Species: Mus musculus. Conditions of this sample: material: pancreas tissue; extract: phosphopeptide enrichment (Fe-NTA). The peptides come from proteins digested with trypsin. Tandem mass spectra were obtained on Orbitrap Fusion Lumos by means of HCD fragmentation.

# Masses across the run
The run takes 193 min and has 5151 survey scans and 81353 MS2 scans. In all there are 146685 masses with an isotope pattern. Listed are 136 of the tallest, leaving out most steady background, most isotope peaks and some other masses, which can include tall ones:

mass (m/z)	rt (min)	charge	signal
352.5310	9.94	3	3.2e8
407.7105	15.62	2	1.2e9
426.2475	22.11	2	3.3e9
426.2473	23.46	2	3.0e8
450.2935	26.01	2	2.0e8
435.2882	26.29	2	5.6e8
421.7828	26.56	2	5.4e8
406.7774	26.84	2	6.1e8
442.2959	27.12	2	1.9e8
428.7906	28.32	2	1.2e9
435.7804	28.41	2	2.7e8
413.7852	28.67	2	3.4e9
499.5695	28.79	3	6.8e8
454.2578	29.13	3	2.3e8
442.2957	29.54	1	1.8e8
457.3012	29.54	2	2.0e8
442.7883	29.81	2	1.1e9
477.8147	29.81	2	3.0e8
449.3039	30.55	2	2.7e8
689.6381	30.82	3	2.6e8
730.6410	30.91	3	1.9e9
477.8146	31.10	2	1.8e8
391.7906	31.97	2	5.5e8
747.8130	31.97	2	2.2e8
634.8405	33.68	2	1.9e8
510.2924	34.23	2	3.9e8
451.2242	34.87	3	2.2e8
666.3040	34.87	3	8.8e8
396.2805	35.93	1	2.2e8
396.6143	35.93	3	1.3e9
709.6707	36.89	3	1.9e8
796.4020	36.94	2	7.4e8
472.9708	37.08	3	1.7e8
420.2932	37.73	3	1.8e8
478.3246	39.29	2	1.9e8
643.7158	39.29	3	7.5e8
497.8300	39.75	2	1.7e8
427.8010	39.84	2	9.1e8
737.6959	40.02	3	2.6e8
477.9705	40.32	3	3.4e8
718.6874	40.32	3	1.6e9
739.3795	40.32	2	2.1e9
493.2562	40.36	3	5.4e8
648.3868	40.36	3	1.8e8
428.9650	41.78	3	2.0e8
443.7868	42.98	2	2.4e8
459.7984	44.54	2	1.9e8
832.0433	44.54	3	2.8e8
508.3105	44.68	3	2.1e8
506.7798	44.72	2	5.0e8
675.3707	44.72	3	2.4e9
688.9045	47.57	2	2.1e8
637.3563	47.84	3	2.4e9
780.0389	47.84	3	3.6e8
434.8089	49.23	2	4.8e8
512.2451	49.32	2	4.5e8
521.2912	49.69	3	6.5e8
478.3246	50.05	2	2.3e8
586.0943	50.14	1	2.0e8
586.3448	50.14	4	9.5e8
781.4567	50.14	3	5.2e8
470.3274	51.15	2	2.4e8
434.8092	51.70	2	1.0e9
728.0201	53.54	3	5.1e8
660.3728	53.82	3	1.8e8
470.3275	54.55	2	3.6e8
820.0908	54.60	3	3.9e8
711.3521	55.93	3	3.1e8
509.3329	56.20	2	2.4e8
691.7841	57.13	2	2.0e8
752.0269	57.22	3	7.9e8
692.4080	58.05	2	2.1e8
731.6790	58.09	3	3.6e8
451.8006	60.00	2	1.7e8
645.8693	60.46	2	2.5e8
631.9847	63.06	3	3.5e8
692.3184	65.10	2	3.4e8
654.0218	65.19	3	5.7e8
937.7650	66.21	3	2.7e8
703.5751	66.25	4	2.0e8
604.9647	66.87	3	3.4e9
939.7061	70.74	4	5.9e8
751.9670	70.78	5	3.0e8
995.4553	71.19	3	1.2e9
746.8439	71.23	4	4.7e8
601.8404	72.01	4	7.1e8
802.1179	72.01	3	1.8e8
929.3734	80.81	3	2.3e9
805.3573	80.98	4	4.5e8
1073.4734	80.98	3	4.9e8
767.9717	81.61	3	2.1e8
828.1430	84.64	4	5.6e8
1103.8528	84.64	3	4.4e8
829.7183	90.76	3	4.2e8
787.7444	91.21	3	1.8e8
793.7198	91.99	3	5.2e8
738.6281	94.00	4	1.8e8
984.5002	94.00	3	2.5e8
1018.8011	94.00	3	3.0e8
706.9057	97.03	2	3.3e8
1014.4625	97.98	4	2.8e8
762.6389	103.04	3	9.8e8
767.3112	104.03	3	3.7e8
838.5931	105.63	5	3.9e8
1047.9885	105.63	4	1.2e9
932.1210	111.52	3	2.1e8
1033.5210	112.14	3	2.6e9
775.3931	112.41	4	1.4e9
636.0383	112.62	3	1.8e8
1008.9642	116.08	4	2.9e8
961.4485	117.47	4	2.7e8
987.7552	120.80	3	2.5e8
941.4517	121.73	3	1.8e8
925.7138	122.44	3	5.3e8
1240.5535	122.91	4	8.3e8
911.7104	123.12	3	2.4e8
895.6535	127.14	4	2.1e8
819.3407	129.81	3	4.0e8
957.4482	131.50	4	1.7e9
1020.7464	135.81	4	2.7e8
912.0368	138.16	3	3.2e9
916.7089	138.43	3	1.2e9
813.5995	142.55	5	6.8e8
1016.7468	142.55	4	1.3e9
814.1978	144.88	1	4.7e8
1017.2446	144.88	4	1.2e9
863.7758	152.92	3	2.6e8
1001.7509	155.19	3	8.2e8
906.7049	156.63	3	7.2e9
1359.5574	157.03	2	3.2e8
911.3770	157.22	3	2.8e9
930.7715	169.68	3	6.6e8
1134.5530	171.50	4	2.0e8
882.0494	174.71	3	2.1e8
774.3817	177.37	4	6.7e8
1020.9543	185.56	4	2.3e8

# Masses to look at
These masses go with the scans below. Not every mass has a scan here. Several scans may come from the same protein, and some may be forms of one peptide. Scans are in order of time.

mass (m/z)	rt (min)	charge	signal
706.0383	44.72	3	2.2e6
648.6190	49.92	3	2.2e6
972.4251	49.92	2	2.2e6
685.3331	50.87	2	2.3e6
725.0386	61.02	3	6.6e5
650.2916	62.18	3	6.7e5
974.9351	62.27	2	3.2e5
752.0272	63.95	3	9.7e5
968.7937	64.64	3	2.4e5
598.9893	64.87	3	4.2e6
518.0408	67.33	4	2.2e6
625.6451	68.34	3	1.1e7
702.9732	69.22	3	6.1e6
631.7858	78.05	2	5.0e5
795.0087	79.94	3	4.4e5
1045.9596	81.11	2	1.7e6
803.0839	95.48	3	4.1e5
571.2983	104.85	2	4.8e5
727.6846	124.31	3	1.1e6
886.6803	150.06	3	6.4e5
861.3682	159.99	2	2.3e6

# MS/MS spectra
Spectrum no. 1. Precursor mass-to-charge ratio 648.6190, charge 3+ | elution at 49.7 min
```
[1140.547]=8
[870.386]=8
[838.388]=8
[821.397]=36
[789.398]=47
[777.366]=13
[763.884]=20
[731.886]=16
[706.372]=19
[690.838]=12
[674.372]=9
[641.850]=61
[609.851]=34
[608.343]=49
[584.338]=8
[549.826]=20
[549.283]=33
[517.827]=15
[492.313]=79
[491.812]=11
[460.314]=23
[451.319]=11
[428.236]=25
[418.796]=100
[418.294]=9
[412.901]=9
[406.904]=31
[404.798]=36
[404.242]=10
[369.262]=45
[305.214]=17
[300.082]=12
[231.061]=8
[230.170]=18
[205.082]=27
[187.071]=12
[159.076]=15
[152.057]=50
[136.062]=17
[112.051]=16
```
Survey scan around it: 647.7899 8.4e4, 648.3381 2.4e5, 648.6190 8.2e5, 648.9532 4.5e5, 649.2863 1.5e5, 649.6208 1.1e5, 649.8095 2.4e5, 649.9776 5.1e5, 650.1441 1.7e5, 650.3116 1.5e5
Ion assignments:
ion	m/z
b2++	418.796
b3++	492.313
b6-H3PO4++	641.850
b1++	369.262
b9-H3PO4++	821.397
y2	205.082
b4++	549.826
b8-H3PO4++	763.884
b7-H3PO4++	706.372
intact tag	305.214
y2-H2O	187.071
b6++	690.838
int(DD)	231.061
b9++	870.386
b5-H3PO4++	584.338
Top candidate: [TMTpro]-K[TMTpro]VM[Oxidation]DS[Phospho]DEDDAD, probability 99%
Source protein: Programmed cell death protein 5 (Pdcd5, P56812)

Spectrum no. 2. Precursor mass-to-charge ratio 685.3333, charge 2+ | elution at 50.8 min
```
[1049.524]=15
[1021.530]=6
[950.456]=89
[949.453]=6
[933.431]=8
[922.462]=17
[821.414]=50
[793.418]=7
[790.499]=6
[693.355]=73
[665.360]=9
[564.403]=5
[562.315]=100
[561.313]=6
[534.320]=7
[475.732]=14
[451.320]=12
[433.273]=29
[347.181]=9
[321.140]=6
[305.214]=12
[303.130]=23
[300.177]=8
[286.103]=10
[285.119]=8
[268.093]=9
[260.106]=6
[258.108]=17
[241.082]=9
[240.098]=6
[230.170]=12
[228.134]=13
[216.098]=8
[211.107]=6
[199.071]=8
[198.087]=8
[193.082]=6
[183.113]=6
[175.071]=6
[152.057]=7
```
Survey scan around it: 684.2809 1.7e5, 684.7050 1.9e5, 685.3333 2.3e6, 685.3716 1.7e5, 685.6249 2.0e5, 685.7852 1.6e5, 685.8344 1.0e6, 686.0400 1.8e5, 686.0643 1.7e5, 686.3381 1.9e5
Ion assignments:
ion	m/z
b2	562.315
b5	950.456
b3	693.355
b4	821.414
b1	433.273
y3-H2O	303.130
a5	922.462
int(QE)	258.108
b6	1049.524
int(VQ)	228.134
intact tag	305.214
a3	665.360
int(QS)	216.098
int(QS-H2O)	198.087
b5-NH3	933.431
a4	793.418
a2	534.320
y2	193.082
int(MQ)	260.106
a6	1021.530
int(QE-H2O)	240.098
y2-H2O	175.071
y3	321.140
Top candidate: [TMTpro]-QEMQEVQSS, probability 99%
Source protein: Heterogeneous nuclear ribonucleoproteins A2/B1 (Hnrnpa2b1, O88569)

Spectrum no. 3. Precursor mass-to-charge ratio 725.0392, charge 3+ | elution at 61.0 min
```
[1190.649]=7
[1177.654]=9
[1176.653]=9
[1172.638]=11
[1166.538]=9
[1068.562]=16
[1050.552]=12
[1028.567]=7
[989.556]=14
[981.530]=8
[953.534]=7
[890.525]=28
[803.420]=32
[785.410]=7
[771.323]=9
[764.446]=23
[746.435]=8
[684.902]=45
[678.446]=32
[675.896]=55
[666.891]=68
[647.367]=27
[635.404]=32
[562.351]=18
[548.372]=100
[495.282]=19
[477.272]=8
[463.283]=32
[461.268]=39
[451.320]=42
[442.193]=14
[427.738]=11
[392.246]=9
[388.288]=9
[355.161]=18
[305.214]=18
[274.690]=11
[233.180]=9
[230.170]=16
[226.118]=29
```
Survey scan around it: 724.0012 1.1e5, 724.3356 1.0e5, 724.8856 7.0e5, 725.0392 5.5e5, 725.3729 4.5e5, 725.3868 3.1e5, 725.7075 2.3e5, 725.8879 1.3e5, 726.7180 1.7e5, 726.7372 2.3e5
Ion assignments:
ion	m/z
y2	548.372
y1	451.320
b2	463.283
y3	635.404
b6-H3PO4	803.420
b4	647.367
y4	764.446
y6++	495.282
intact tag	305.214
int(PQE)	355.161
y6	989.556
int(SPQE)	442.193
y2++	274.690
b9-H2O	1166.538
y4-H2O	746.435
Top candidate: [TMTpro]-GTPSSS[Phospho]PVSPQESPK[TMTpro], probability 70%; or [TMTpro]-GTPSS[Phospho]SPVSPQESPK[TMTpro], probability 25%
The doubt is over which residue is modified.
Source protein: Sorbin and SH3 domain-containing protein 1 (Sorbs1, Q62417)

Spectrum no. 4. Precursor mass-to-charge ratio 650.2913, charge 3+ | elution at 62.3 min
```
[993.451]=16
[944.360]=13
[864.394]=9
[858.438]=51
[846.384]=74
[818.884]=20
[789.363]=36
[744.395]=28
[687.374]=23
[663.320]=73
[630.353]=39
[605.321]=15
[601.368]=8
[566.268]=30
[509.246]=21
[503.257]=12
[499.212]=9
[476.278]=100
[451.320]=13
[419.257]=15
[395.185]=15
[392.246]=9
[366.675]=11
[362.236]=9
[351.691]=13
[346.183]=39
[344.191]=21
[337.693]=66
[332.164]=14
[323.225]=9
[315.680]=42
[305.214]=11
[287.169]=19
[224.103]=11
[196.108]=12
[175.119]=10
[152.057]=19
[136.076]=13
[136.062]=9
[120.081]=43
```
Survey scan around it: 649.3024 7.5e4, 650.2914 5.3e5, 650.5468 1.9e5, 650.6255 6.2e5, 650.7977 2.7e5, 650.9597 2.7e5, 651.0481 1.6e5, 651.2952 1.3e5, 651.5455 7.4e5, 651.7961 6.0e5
Ion assignments:
ion	m/z
b3	476.278
y10-H3PO4	846.384
y7	663.320
b8	858.438
F immonium	120.081
y4	346.183
b5	630.353
y9-H3PO4	789.363
y6	566.268
b7	744.395
b6	687.374
y5	509.246
y11-H3PO4	993.451
b2	419.257
y9-H3PO4++	395.185
y7++	332.164
Y immonium	136.076
y10	944.360
y8-H3PO4++	366.675
intact tag	305.214
y1	175.119
b1	362.236
Top candidate: [TMTpro]-GGGPGGGNFGGS[Phospho]PGYGGGR, probability 99%
Source protein: Heterogeneous nuclear ribonucleoproteins A2/B1 (Hnrnpa2b1, O88569)

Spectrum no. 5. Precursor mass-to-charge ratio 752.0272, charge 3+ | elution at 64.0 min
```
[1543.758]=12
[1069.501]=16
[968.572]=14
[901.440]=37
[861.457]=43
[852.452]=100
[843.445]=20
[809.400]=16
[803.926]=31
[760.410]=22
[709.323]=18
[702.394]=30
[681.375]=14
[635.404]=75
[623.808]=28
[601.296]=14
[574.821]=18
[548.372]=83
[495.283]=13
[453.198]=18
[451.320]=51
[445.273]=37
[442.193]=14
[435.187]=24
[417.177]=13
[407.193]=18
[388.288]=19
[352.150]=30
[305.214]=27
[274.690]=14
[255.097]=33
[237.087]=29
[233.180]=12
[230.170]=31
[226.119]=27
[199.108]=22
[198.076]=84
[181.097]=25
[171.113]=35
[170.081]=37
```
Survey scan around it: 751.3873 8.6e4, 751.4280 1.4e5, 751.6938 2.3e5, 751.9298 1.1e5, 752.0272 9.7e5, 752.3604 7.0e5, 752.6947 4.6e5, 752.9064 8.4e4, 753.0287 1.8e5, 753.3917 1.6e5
Ion assignments:
ion	m/z
y2	548.372
y3	635.404
y1	451.320
b2-H3PO4	445.273
intact tag	305.214
b4-H2O	709.323
int(SPQE)	442.193
y2++	274.690
y6++	495.283
Top candidate: [TMTpro]-GT[Phospho]PSSS[Phospho]PVSPQESPK[TMTpro] isolated at M+1, probability 60%; or [TMTpro]-GT[Phospho]PSS[Phospho]SPVSPQESPK[TMTpro] isolated at M+1, probability 10%; or [TMTpro]-GT[Phospho]PS[Phospho]SSPVSPQESPK[TMTpro] isolated at M+1, probability 10%
The doubt is over which residue is modified.
Source protein: Sorbin and SH3 domain-containing protein 1 (Sorbs1, Q62417)

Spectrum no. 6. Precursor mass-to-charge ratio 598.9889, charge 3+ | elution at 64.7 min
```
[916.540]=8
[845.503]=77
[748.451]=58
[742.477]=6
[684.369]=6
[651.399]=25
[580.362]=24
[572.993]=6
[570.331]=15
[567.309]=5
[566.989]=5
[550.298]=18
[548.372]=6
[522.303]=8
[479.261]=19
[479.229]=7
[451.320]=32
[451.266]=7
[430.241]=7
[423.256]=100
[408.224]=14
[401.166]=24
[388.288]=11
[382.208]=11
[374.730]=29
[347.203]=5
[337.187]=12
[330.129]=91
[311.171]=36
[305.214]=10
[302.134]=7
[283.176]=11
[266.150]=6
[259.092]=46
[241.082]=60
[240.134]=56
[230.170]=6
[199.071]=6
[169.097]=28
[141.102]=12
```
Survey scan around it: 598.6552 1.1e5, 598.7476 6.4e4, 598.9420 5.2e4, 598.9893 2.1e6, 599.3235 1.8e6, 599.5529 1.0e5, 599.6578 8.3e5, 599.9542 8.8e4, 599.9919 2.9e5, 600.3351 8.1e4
Ion assignments:
ion	m/z
y5++	423.256
b3	330.129
y5	845.503
b2-H2O	241.082
y4	748.451
int(AAP)	240.134
b2	259.092
int(AAPA)	311.171
y1	451.320
y4++	374.730
int(AP)	169.097
y3	651.399
y2	580.362
b4	401.166
int(PAAPAA)	479.261
int(PAAPA)	408.224
int(PAAP)	337.187
int(AP-CO)	141.102
intact tag	305.214
y6	916.540
a3	302.134
int(APP)	266.150
Top candidate: [Acetyl]-SEAAPAAPAAAPPAEK[TMTpro], probability 99%
Source protein: Histone H1.2 (H1-2, P15864)

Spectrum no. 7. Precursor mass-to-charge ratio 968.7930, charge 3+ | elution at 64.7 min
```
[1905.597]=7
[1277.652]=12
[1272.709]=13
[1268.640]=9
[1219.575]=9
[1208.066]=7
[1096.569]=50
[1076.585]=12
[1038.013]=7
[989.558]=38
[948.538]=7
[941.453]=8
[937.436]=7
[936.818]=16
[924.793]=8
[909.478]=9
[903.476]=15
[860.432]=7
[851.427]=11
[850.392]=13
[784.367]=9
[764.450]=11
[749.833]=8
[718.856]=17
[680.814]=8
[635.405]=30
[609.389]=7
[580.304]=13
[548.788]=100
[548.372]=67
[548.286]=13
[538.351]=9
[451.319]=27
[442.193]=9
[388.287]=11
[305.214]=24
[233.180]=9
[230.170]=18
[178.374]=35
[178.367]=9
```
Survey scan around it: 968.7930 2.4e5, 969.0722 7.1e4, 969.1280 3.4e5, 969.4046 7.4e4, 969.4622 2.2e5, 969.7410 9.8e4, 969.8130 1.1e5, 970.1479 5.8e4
Ion assignments:
ion	m/z
b8-H3PO4++	548.788
y2	548.372
b8-H3PO4	1096.569
y6	989.558
y3	635.405
y1	451.319
intact tag	305.214
y9	1272.709
y7	1076.585
y4	764.450
int(SPQE)	442.193
b10-H3PO4++	680.814
Top candidate: [TMTpro]-ASSSYRGT[Phospho]PS[Phospho]SSPVSPQESPK[TMTpro], probability 30%; or [TMTpro]-ASSSYRGT[Phospho]PSSS[Phospho]PVSPQESPK[TMTpro], probability 15%; or [TMTpro]-AS[Phospho]SSYRGTPS[Phospho]SSPVSPQESPK[TMTpro], probability 10%; or [TMTpro]-ASS[Phospho]SYRGTPS[Phospho]SSPVSPQESPK[TMTpro], probability 10%
The doubt is over which residue is modified.
Source protein: Sorbin and SH3 domain-containing protein 1 (Sorbs1, Q62417), if the peptide is right

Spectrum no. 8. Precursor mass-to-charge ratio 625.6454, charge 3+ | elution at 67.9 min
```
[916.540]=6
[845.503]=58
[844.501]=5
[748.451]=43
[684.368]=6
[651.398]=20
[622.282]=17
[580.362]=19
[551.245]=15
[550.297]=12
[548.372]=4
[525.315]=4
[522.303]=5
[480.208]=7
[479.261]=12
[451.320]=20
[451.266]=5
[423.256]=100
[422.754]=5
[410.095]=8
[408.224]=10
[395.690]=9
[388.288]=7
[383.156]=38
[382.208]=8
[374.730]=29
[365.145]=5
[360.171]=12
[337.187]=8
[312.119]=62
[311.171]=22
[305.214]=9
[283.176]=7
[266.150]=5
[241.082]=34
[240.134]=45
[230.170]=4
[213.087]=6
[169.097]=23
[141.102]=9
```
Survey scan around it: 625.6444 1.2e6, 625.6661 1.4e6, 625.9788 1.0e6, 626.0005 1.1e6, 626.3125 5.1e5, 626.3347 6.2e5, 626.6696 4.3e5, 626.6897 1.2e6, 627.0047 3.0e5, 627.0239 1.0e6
Compared with scan 6, this peptide measures about 79.97 Da heavier. The peaks in common include scan 6's y1, y2, y3, y4, y4++, y5, y5++ and y6. Moved by the same mass: scan 6's b3 to 410.095.
Ion assignments:
ion	m/z
y5++	423.256
b3-H3PO4	312.119
y5	845.503
int(AAP)	240.134
y4	748.451
b4-H3PO4	383.156
b2-H3PO4	241.082
y4++	374.730
int(AP)	169.097
int(AAPA)	311.171
y3	651.398
y1	451.320
y2	580.362
b7-H3PO4	622.282
b6-H3PO4	551.245
int(PAAPAA)	479.261
int(PAAPA)	408.224
intact tag	305.214
int(AP-CO)	141.102
b3	410.095
int(PAAP)	337.187
b5-H3PO4	480.208
y6	916.540
int(APP)	266.150
Top candidate: [Acetyl]-S[Phospho]EAAPAAPAAAPPAEK[TMTpro], probability 99%
Source protein: Histone H1.2 (H1-2, P15864)

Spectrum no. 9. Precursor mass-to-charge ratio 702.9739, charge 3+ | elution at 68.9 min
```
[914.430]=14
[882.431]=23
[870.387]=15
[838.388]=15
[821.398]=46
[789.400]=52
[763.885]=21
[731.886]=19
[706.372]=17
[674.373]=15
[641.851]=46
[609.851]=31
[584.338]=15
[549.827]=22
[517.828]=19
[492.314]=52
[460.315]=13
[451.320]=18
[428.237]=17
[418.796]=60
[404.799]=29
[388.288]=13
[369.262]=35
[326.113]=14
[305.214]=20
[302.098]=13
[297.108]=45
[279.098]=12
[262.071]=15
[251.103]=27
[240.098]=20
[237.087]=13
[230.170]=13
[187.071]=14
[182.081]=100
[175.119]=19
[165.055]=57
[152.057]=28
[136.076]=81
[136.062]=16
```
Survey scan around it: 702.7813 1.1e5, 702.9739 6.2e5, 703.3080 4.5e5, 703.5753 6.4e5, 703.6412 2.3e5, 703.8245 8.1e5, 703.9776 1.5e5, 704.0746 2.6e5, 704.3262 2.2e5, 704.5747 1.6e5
Relative to scan 1, the neutral mass is about 163.06 Da heavier. The peaks in common include scan 1's b1++, b2++, b3++, b4++ and b9++.
Ion assignments:
ion	m/z
y1	182.081
Y immonium	136.076
b2++	418.796
b3++	492.314
b9-H3PO4++	821.398
b6-H3PO4++	641.851
y2	297.108
b1++	369.262
b4++	549.827
b8-H3PO4++	763.885
intact tag	305.214
b7-H3PO4++	706.372
b5-H3PO4++	584.338
b9++	870.387
int(DA)	187.071
b11-H3PO4++	914.430
int(DDA)	302.098
y2-H2O	279.098
Top candidate: [TMTpro]-K[TMTpro]VM[Oxidation]DS[Phospho]DEDDADY, probability 99%
Source protein: Programmed cell death protein 5 (Pdcd5, P56812)

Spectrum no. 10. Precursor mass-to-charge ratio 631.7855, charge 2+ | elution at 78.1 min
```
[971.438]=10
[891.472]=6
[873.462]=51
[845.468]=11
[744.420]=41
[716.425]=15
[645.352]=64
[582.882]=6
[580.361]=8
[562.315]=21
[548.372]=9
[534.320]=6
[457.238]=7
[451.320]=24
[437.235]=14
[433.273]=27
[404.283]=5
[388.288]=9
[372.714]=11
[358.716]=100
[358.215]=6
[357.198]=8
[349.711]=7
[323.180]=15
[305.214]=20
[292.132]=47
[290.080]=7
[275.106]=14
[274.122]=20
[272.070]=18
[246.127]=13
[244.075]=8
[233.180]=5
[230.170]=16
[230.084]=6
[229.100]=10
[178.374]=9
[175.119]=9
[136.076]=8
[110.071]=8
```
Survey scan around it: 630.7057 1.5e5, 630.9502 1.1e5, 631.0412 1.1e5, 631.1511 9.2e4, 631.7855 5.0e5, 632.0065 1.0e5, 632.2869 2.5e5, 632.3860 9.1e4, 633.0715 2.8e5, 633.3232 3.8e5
Ion assignments:
ion	m/z
b3-H3PO4	645.352
b5-H3PO4	873.462
y2	292.132
b4-H3PO4	744.420
b1	433.273
b2	562.315
intact tag	305.214
y2-H2O	274.122
b5	971.438
a2	534.320
Top candidate: [TMTpro]-QET[Phospho]VEC[Carbamidomethyl]L, probability 99%
Source protein: Calcium/calmodulin-dependent protein kinase type II subunit gamma (Camk2g, Q923T9) (or a close relative)

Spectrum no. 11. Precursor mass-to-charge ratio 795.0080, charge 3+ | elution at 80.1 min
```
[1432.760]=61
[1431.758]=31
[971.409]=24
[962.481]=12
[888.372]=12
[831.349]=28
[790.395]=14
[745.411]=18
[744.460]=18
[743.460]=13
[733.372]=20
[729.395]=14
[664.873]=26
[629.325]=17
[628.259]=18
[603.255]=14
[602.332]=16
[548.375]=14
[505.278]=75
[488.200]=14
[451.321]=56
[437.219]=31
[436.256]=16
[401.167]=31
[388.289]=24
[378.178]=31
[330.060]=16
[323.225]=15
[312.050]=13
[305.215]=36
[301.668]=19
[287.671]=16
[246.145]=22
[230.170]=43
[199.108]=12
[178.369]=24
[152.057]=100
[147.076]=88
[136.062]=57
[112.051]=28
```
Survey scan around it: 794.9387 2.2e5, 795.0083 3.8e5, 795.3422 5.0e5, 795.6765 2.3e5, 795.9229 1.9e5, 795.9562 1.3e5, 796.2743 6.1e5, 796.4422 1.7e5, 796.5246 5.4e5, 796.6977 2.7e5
Ion assignments:
ion	m/z
y1	147.076
b2-H3PO4	505.278
intact tag	305.215
int(PTSD)	401.167
b4	831.349
b6-H2O	971.409
y2	246.145
b4-H3PO4	733.372
b1	436.256
b3-H3PO4	602.332
int(PTSDS)	488.200
b5-H3PO4	790.395
b2	603.255
b7-H3PO4	962.481
b5	888.372
Top candidate: [TMTpro]-MS[Phospho]PMGTASGSNSPTSDSASVQ, probability 90%
Source protein: AN1-type zinc finger protein 5 (Zfand5, O88878)

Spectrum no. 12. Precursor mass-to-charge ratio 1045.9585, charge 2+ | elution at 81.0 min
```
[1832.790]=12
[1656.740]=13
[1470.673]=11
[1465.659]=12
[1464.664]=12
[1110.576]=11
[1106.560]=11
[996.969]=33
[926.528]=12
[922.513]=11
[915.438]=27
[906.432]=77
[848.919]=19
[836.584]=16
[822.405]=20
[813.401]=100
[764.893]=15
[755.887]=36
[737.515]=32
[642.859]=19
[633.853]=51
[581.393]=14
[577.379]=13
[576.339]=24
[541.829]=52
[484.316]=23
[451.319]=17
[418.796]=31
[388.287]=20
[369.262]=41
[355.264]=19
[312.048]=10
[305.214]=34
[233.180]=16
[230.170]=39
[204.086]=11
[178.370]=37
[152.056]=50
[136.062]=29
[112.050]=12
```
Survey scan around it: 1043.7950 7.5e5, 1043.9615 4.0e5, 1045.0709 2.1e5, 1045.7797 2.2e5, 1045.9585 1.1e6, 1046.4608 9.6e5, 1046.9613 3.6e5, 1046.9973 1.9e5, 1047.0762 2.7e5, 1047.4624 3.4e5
Ion assignments:
ion	m/z
b9-H3PO4++	813.401
b11-H3PO4++	906.432
b6-H3PO4++	633.853
b8-H3PO4++	755.887
intact tag	305.214
precursor-H3PO4++	996.969
b1	737.515
b10-H3PO4++	848.919
b2	836.584
Top candidate: [TMTpro]-K[TMTpro]VMDS[Phospho]DEDDADY, probability 80%; or [TMTpro]-K[TMTpro]VMDSDEDDADY[Phospho], probability 15%
The doubt is over which residue is modified.
Source protein: Programmed cell death protein 5 (Pdcd5, P56812)

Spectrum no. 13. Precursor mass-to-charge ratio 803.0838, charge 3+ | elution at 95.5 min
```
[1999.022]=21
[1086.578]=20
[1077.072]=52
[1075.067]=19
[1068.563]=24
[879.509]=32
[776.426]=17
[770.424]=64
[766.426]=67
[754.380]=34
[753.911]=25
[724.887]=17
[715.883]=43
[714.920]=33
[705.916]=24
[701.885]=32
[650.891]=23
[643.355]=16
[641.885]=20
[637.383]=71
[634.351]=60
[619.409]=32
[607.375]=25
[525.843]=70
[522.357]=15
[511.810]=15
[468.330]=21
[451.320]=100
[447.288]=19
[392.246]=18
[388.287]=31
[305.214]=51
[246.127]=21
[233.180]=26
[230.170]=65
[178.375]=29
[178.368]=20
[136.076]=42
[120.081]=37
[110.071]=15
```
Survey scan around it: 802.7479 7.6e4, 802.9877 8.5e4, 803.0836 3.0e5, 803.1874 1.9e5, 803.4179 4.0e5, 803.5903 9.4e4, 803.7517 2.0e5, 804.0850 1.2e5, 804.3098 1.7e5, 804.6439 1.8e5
Ion assignments:
ion	m/z
y1	451.320
y3	637.383
y4	766.426
precursor-H3PO4+++	770.424
b6-H3PO4++	634.351
intact tag	305.214
b7-H3PO4++	715.883
Y immonium	136.076
y5	879.509
b3-H3PO4++	447.288
b1	392.246
b4-H3PO4++	511.810
Top candidate: [TMTpro]-SK[TMTpro]S[Phospho]EMNYIEGEK[TMTpro], probability 98%
Source protein: Sorbin and SH3 domain-containing protein 1 (Sorbs1, Q62417)

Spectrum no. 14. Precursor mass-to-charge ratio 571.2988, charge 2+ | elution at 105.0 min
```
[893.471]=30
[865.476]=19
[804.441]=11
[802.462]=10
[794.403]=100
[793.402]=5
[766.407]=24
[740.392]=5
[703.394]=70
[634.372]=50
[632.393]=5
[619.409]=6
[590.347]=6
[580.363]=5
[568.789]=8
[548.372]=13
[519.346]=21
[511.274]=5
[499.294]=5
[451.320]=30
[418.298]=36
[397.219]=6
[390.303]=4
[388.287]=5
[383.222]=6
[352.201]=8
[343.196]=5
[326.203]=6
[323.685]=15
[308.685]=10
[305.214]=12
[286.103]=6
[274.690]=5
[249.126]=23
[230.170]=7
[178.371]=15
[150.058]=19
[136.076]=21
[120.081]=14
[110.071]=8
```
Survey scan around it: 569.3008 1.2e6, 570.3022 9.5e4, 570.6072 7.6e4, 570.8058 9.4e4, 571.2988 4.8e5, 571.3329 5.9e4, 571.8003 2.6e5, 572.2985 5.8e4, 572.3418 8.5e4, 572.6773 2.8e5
Ion assignments:
ion	m/z
b4	794.403
b3	634.372
b1	418.298
b5	893.471
a4	766.407
y2	249.126
b2	519.346
y1	150.058
a5	865.476
intact tag	305.214
a1	390.303
Top candidate: [TMTpro]-LTDC[Carbamidomethyl]VVM, probability 99%
Source protein: Heterogeneous nuclear ribonucleoproteins A2/B1 (Hnrnpa2b1, O88569) (or a close relative)

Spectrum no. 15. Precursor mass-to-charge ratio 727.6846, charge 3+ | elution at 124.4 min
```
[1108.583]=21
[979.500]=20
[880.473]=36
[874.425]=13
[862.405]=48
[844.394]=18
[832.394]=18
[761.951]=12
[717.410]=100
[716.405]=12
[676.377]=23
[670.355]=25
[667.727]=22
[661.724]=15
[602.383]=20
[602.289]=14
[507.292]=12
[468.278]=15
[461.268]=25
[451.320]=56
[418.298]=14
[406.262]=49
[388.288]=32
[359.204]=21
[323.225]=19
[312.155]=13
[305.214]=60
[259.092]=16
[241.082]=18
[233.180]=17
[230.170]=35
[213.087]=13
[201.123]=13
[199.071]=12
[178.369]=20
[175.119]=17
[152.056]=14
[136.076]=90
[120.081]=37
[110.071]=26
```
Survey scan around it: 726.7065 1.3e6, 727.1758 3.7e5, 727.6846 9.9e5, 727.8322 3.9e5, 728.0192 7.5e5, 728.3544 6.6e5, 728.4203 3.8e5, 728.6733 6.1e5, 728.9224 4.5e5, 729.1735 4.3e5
Ion assignments:
ion	m/z
b4	717.410
Y immonium	136.076
intact tag	305.214
b1	406.262
y8-H3PO4	862.405
b5	880.473
y3	359.204
b7	1108.583
b3	602.383
y1	175.119
y6-H3PO4	602.289
int(PVD)	312.155
Top candidate: [TMTpro]-TPVDYIDLPYSSS[Phospho]PSR, probability 60%; or [TMTpro]-TPVDYIDLPYS[Phospho]SSPSR, probability 20%; or [TMTpro]-TPVDYIDLPYSS[Phospho]SPSR, probability 15%
The doubt is over which residue is modified.
Source protein: Sorbin and SH3 domain-containing protein 1 (Sorbs1, Q62417)

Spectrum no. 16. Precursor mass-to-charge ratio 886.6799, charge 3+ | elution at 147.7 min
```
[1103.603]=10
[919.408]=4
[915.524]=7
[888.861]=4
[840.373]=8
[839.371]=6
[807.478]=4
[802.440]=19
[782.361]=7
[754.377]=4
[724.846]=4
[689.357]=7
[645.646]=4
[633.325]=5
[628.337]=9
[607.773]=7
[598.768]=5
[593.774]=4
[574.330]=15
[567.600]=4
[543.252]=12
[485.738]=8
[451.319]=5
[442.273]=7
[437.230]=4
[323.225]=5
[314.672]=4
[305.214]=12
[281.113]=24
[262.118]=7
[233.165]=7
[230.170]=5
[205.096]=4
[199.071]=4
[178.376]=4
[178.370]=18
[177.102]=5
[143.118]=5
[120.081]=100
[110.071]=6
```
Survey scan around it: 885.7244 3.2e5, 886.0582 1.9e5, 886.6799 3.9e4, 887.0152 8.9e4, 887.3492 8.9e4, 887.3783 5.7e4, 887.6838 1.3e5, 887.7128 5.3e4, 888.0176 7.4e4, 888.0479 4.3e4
Ion assignments: -
Top candidate: none found

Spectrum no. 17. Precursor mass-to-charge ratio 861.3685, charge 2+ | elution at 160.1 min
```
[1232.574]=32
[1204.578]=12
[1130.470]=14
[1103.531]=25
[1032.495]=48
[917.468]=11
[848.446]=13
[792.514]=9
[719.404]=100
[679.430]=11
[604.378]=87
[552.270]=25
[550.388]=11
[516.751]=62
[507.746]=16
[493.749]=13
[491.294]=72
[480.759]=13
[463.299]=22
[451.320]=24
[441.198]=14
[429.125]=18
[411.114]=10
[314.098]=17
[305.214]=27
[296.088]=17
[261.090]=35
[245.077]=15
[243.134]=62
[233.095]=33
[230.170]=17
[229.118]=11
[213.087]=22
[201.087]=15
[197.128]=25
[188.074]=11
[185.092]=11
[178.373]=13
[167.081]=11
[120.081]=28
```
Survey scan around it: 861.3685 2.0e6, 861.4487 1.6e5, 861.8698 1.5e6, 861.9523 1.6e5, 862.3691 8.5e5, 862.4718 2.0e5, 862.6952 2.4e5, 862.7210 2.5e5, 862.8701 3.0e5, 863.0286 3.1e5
Ion assignments:
ion	m/z
b3	719.404
b2	604.378
b1	491.294
y2-H2O	243.134
b6-H3PO4	1032.495
int(EM)	261.090
int(EM-CO)	233.095
b8-H3PO4	1232.574
intact tag	305.214
b7-H3PO4	1103.531
a1	463.299
int(AE)	201.087
int(DE)	245.077
b6	1130.470
b4	848.446
int(LD)	229.118
b5-H3PO4	917.468
Top candidate: [TMTpro]-WLDES[Phospho]DAEMEL, probability 99%
Source protein: Very-long-chain (3R)-3-hydroxyacyl-CoA dehydratase 3 (Hacd3, Q8K2C9)

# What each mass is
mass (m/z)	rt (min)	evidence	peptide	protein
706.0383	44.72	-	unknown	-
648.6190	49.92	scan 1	[TMTpro]-K[TMTpro]VM[Oxidation]DS[Phospho]DEDDAD	Pdcd5
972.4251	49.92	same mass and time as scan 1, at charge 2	[TMTpro]-K[TMTpro]VM[Oxidation]DS[Phospho]DEDDAD	Pdcd5
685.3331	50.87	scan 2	[TMTpro]-QEMQEVQSS	Hnrnpa2b1
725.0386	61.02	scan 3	[TMTpro]-GTPSSS[Phospho]PVSPQESPK[TMTpro] (site uncertain)	Sorbs1
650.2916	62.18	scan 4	[TMTpro]-GGGPGGGNFGGS[Phospho]PGYGGGR	Hnrnpa2b1
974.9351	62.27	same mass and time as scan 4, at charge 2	[TMTpro]-GGGPGGGNFGGS[Phospho]PGYGGGR	Hnrnpa2b1
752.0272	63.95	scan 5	[TMTpro]-GT[Phospho]PSSS[Phospho]PVSPQESPK[TMTpro] isolated at M+1 (site uncertain)	Sorbs1
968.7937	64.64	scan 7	[TMTpro]-ASSSYRGT[Phospho]PS[Phospho]SSPVSPQESPK[TMTpro] (only a guess)	Sorbs1, if the peptide is right
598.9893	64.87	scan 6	[Acetyl]-SEAAPAAPAAAPPAEK[TMTpro]	H1-2
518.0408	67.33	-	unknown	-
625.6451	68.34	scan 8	[Acetyl]-S[Phospho]EAAPAAPAAAPPAEK[TMTpro]	H1-2
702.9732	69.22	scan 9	[TMTpro]-K[TMTpro]VM[Oxidation]DS[Phospho]DEDDADY	Pdcd5
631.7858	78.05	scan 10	[TMTpro]-QET[Phospho]VEC[Carbamidomethyl]L	Camk2g (or a close relative)
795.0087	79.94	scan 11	[TMTpro]-MS[Phospho]PMGTASGSNSPTSDSASVQ	Zfand5
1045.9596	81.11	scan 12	[TMTpro]-K[TMTpro]VMDS[Phospho]DEDDADY (site uncertain)	Pdcd5
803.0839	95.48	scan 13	[TMTpro]-SK[TMTpro]S[Phospho]EMNYIEGEK[TMTpro]	Sorbs1
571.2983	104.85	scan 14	[TMTpro]-LTDC[Carbamidomethyl]VVM	Hnrnpa2b1 (or a close relative)
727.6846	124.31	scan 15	[TMTpro]-TPVDYIDLPYSSS[Phospho]PSR (site uncertain)	Sorbs1
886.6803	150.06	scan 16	unknown	-
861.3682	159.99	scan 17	[TMTpro]-WLDES[Phospho]DAEMEL	Hacd3

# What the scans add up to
- Scans 1, 9 and 12: 2 peptides of Programmed cell death protein 5 (Pdcd5, P56812). These scans cover residues 115-126 of its 126 residues.
- Scans 2, 4 and 14: 3 peptides of Heterogeneous nuclear ribonucleoproteins A2/B1 (Hnrnpa2b1, O88569). These scans cover residues 47-53, 191-199 and 248-266 of its 353 residues. 1 of the peptides could also come from a close relative.
- Scans 3, 5, 13 and 15: 3 peptides of Sorbin and SH3 domain-containing protein 1 (Sorbs1, Q62417). These scans cover residues 50-64, 268-279 and 1189-1204 of its 1290 residues. Scan 7 may belong here too.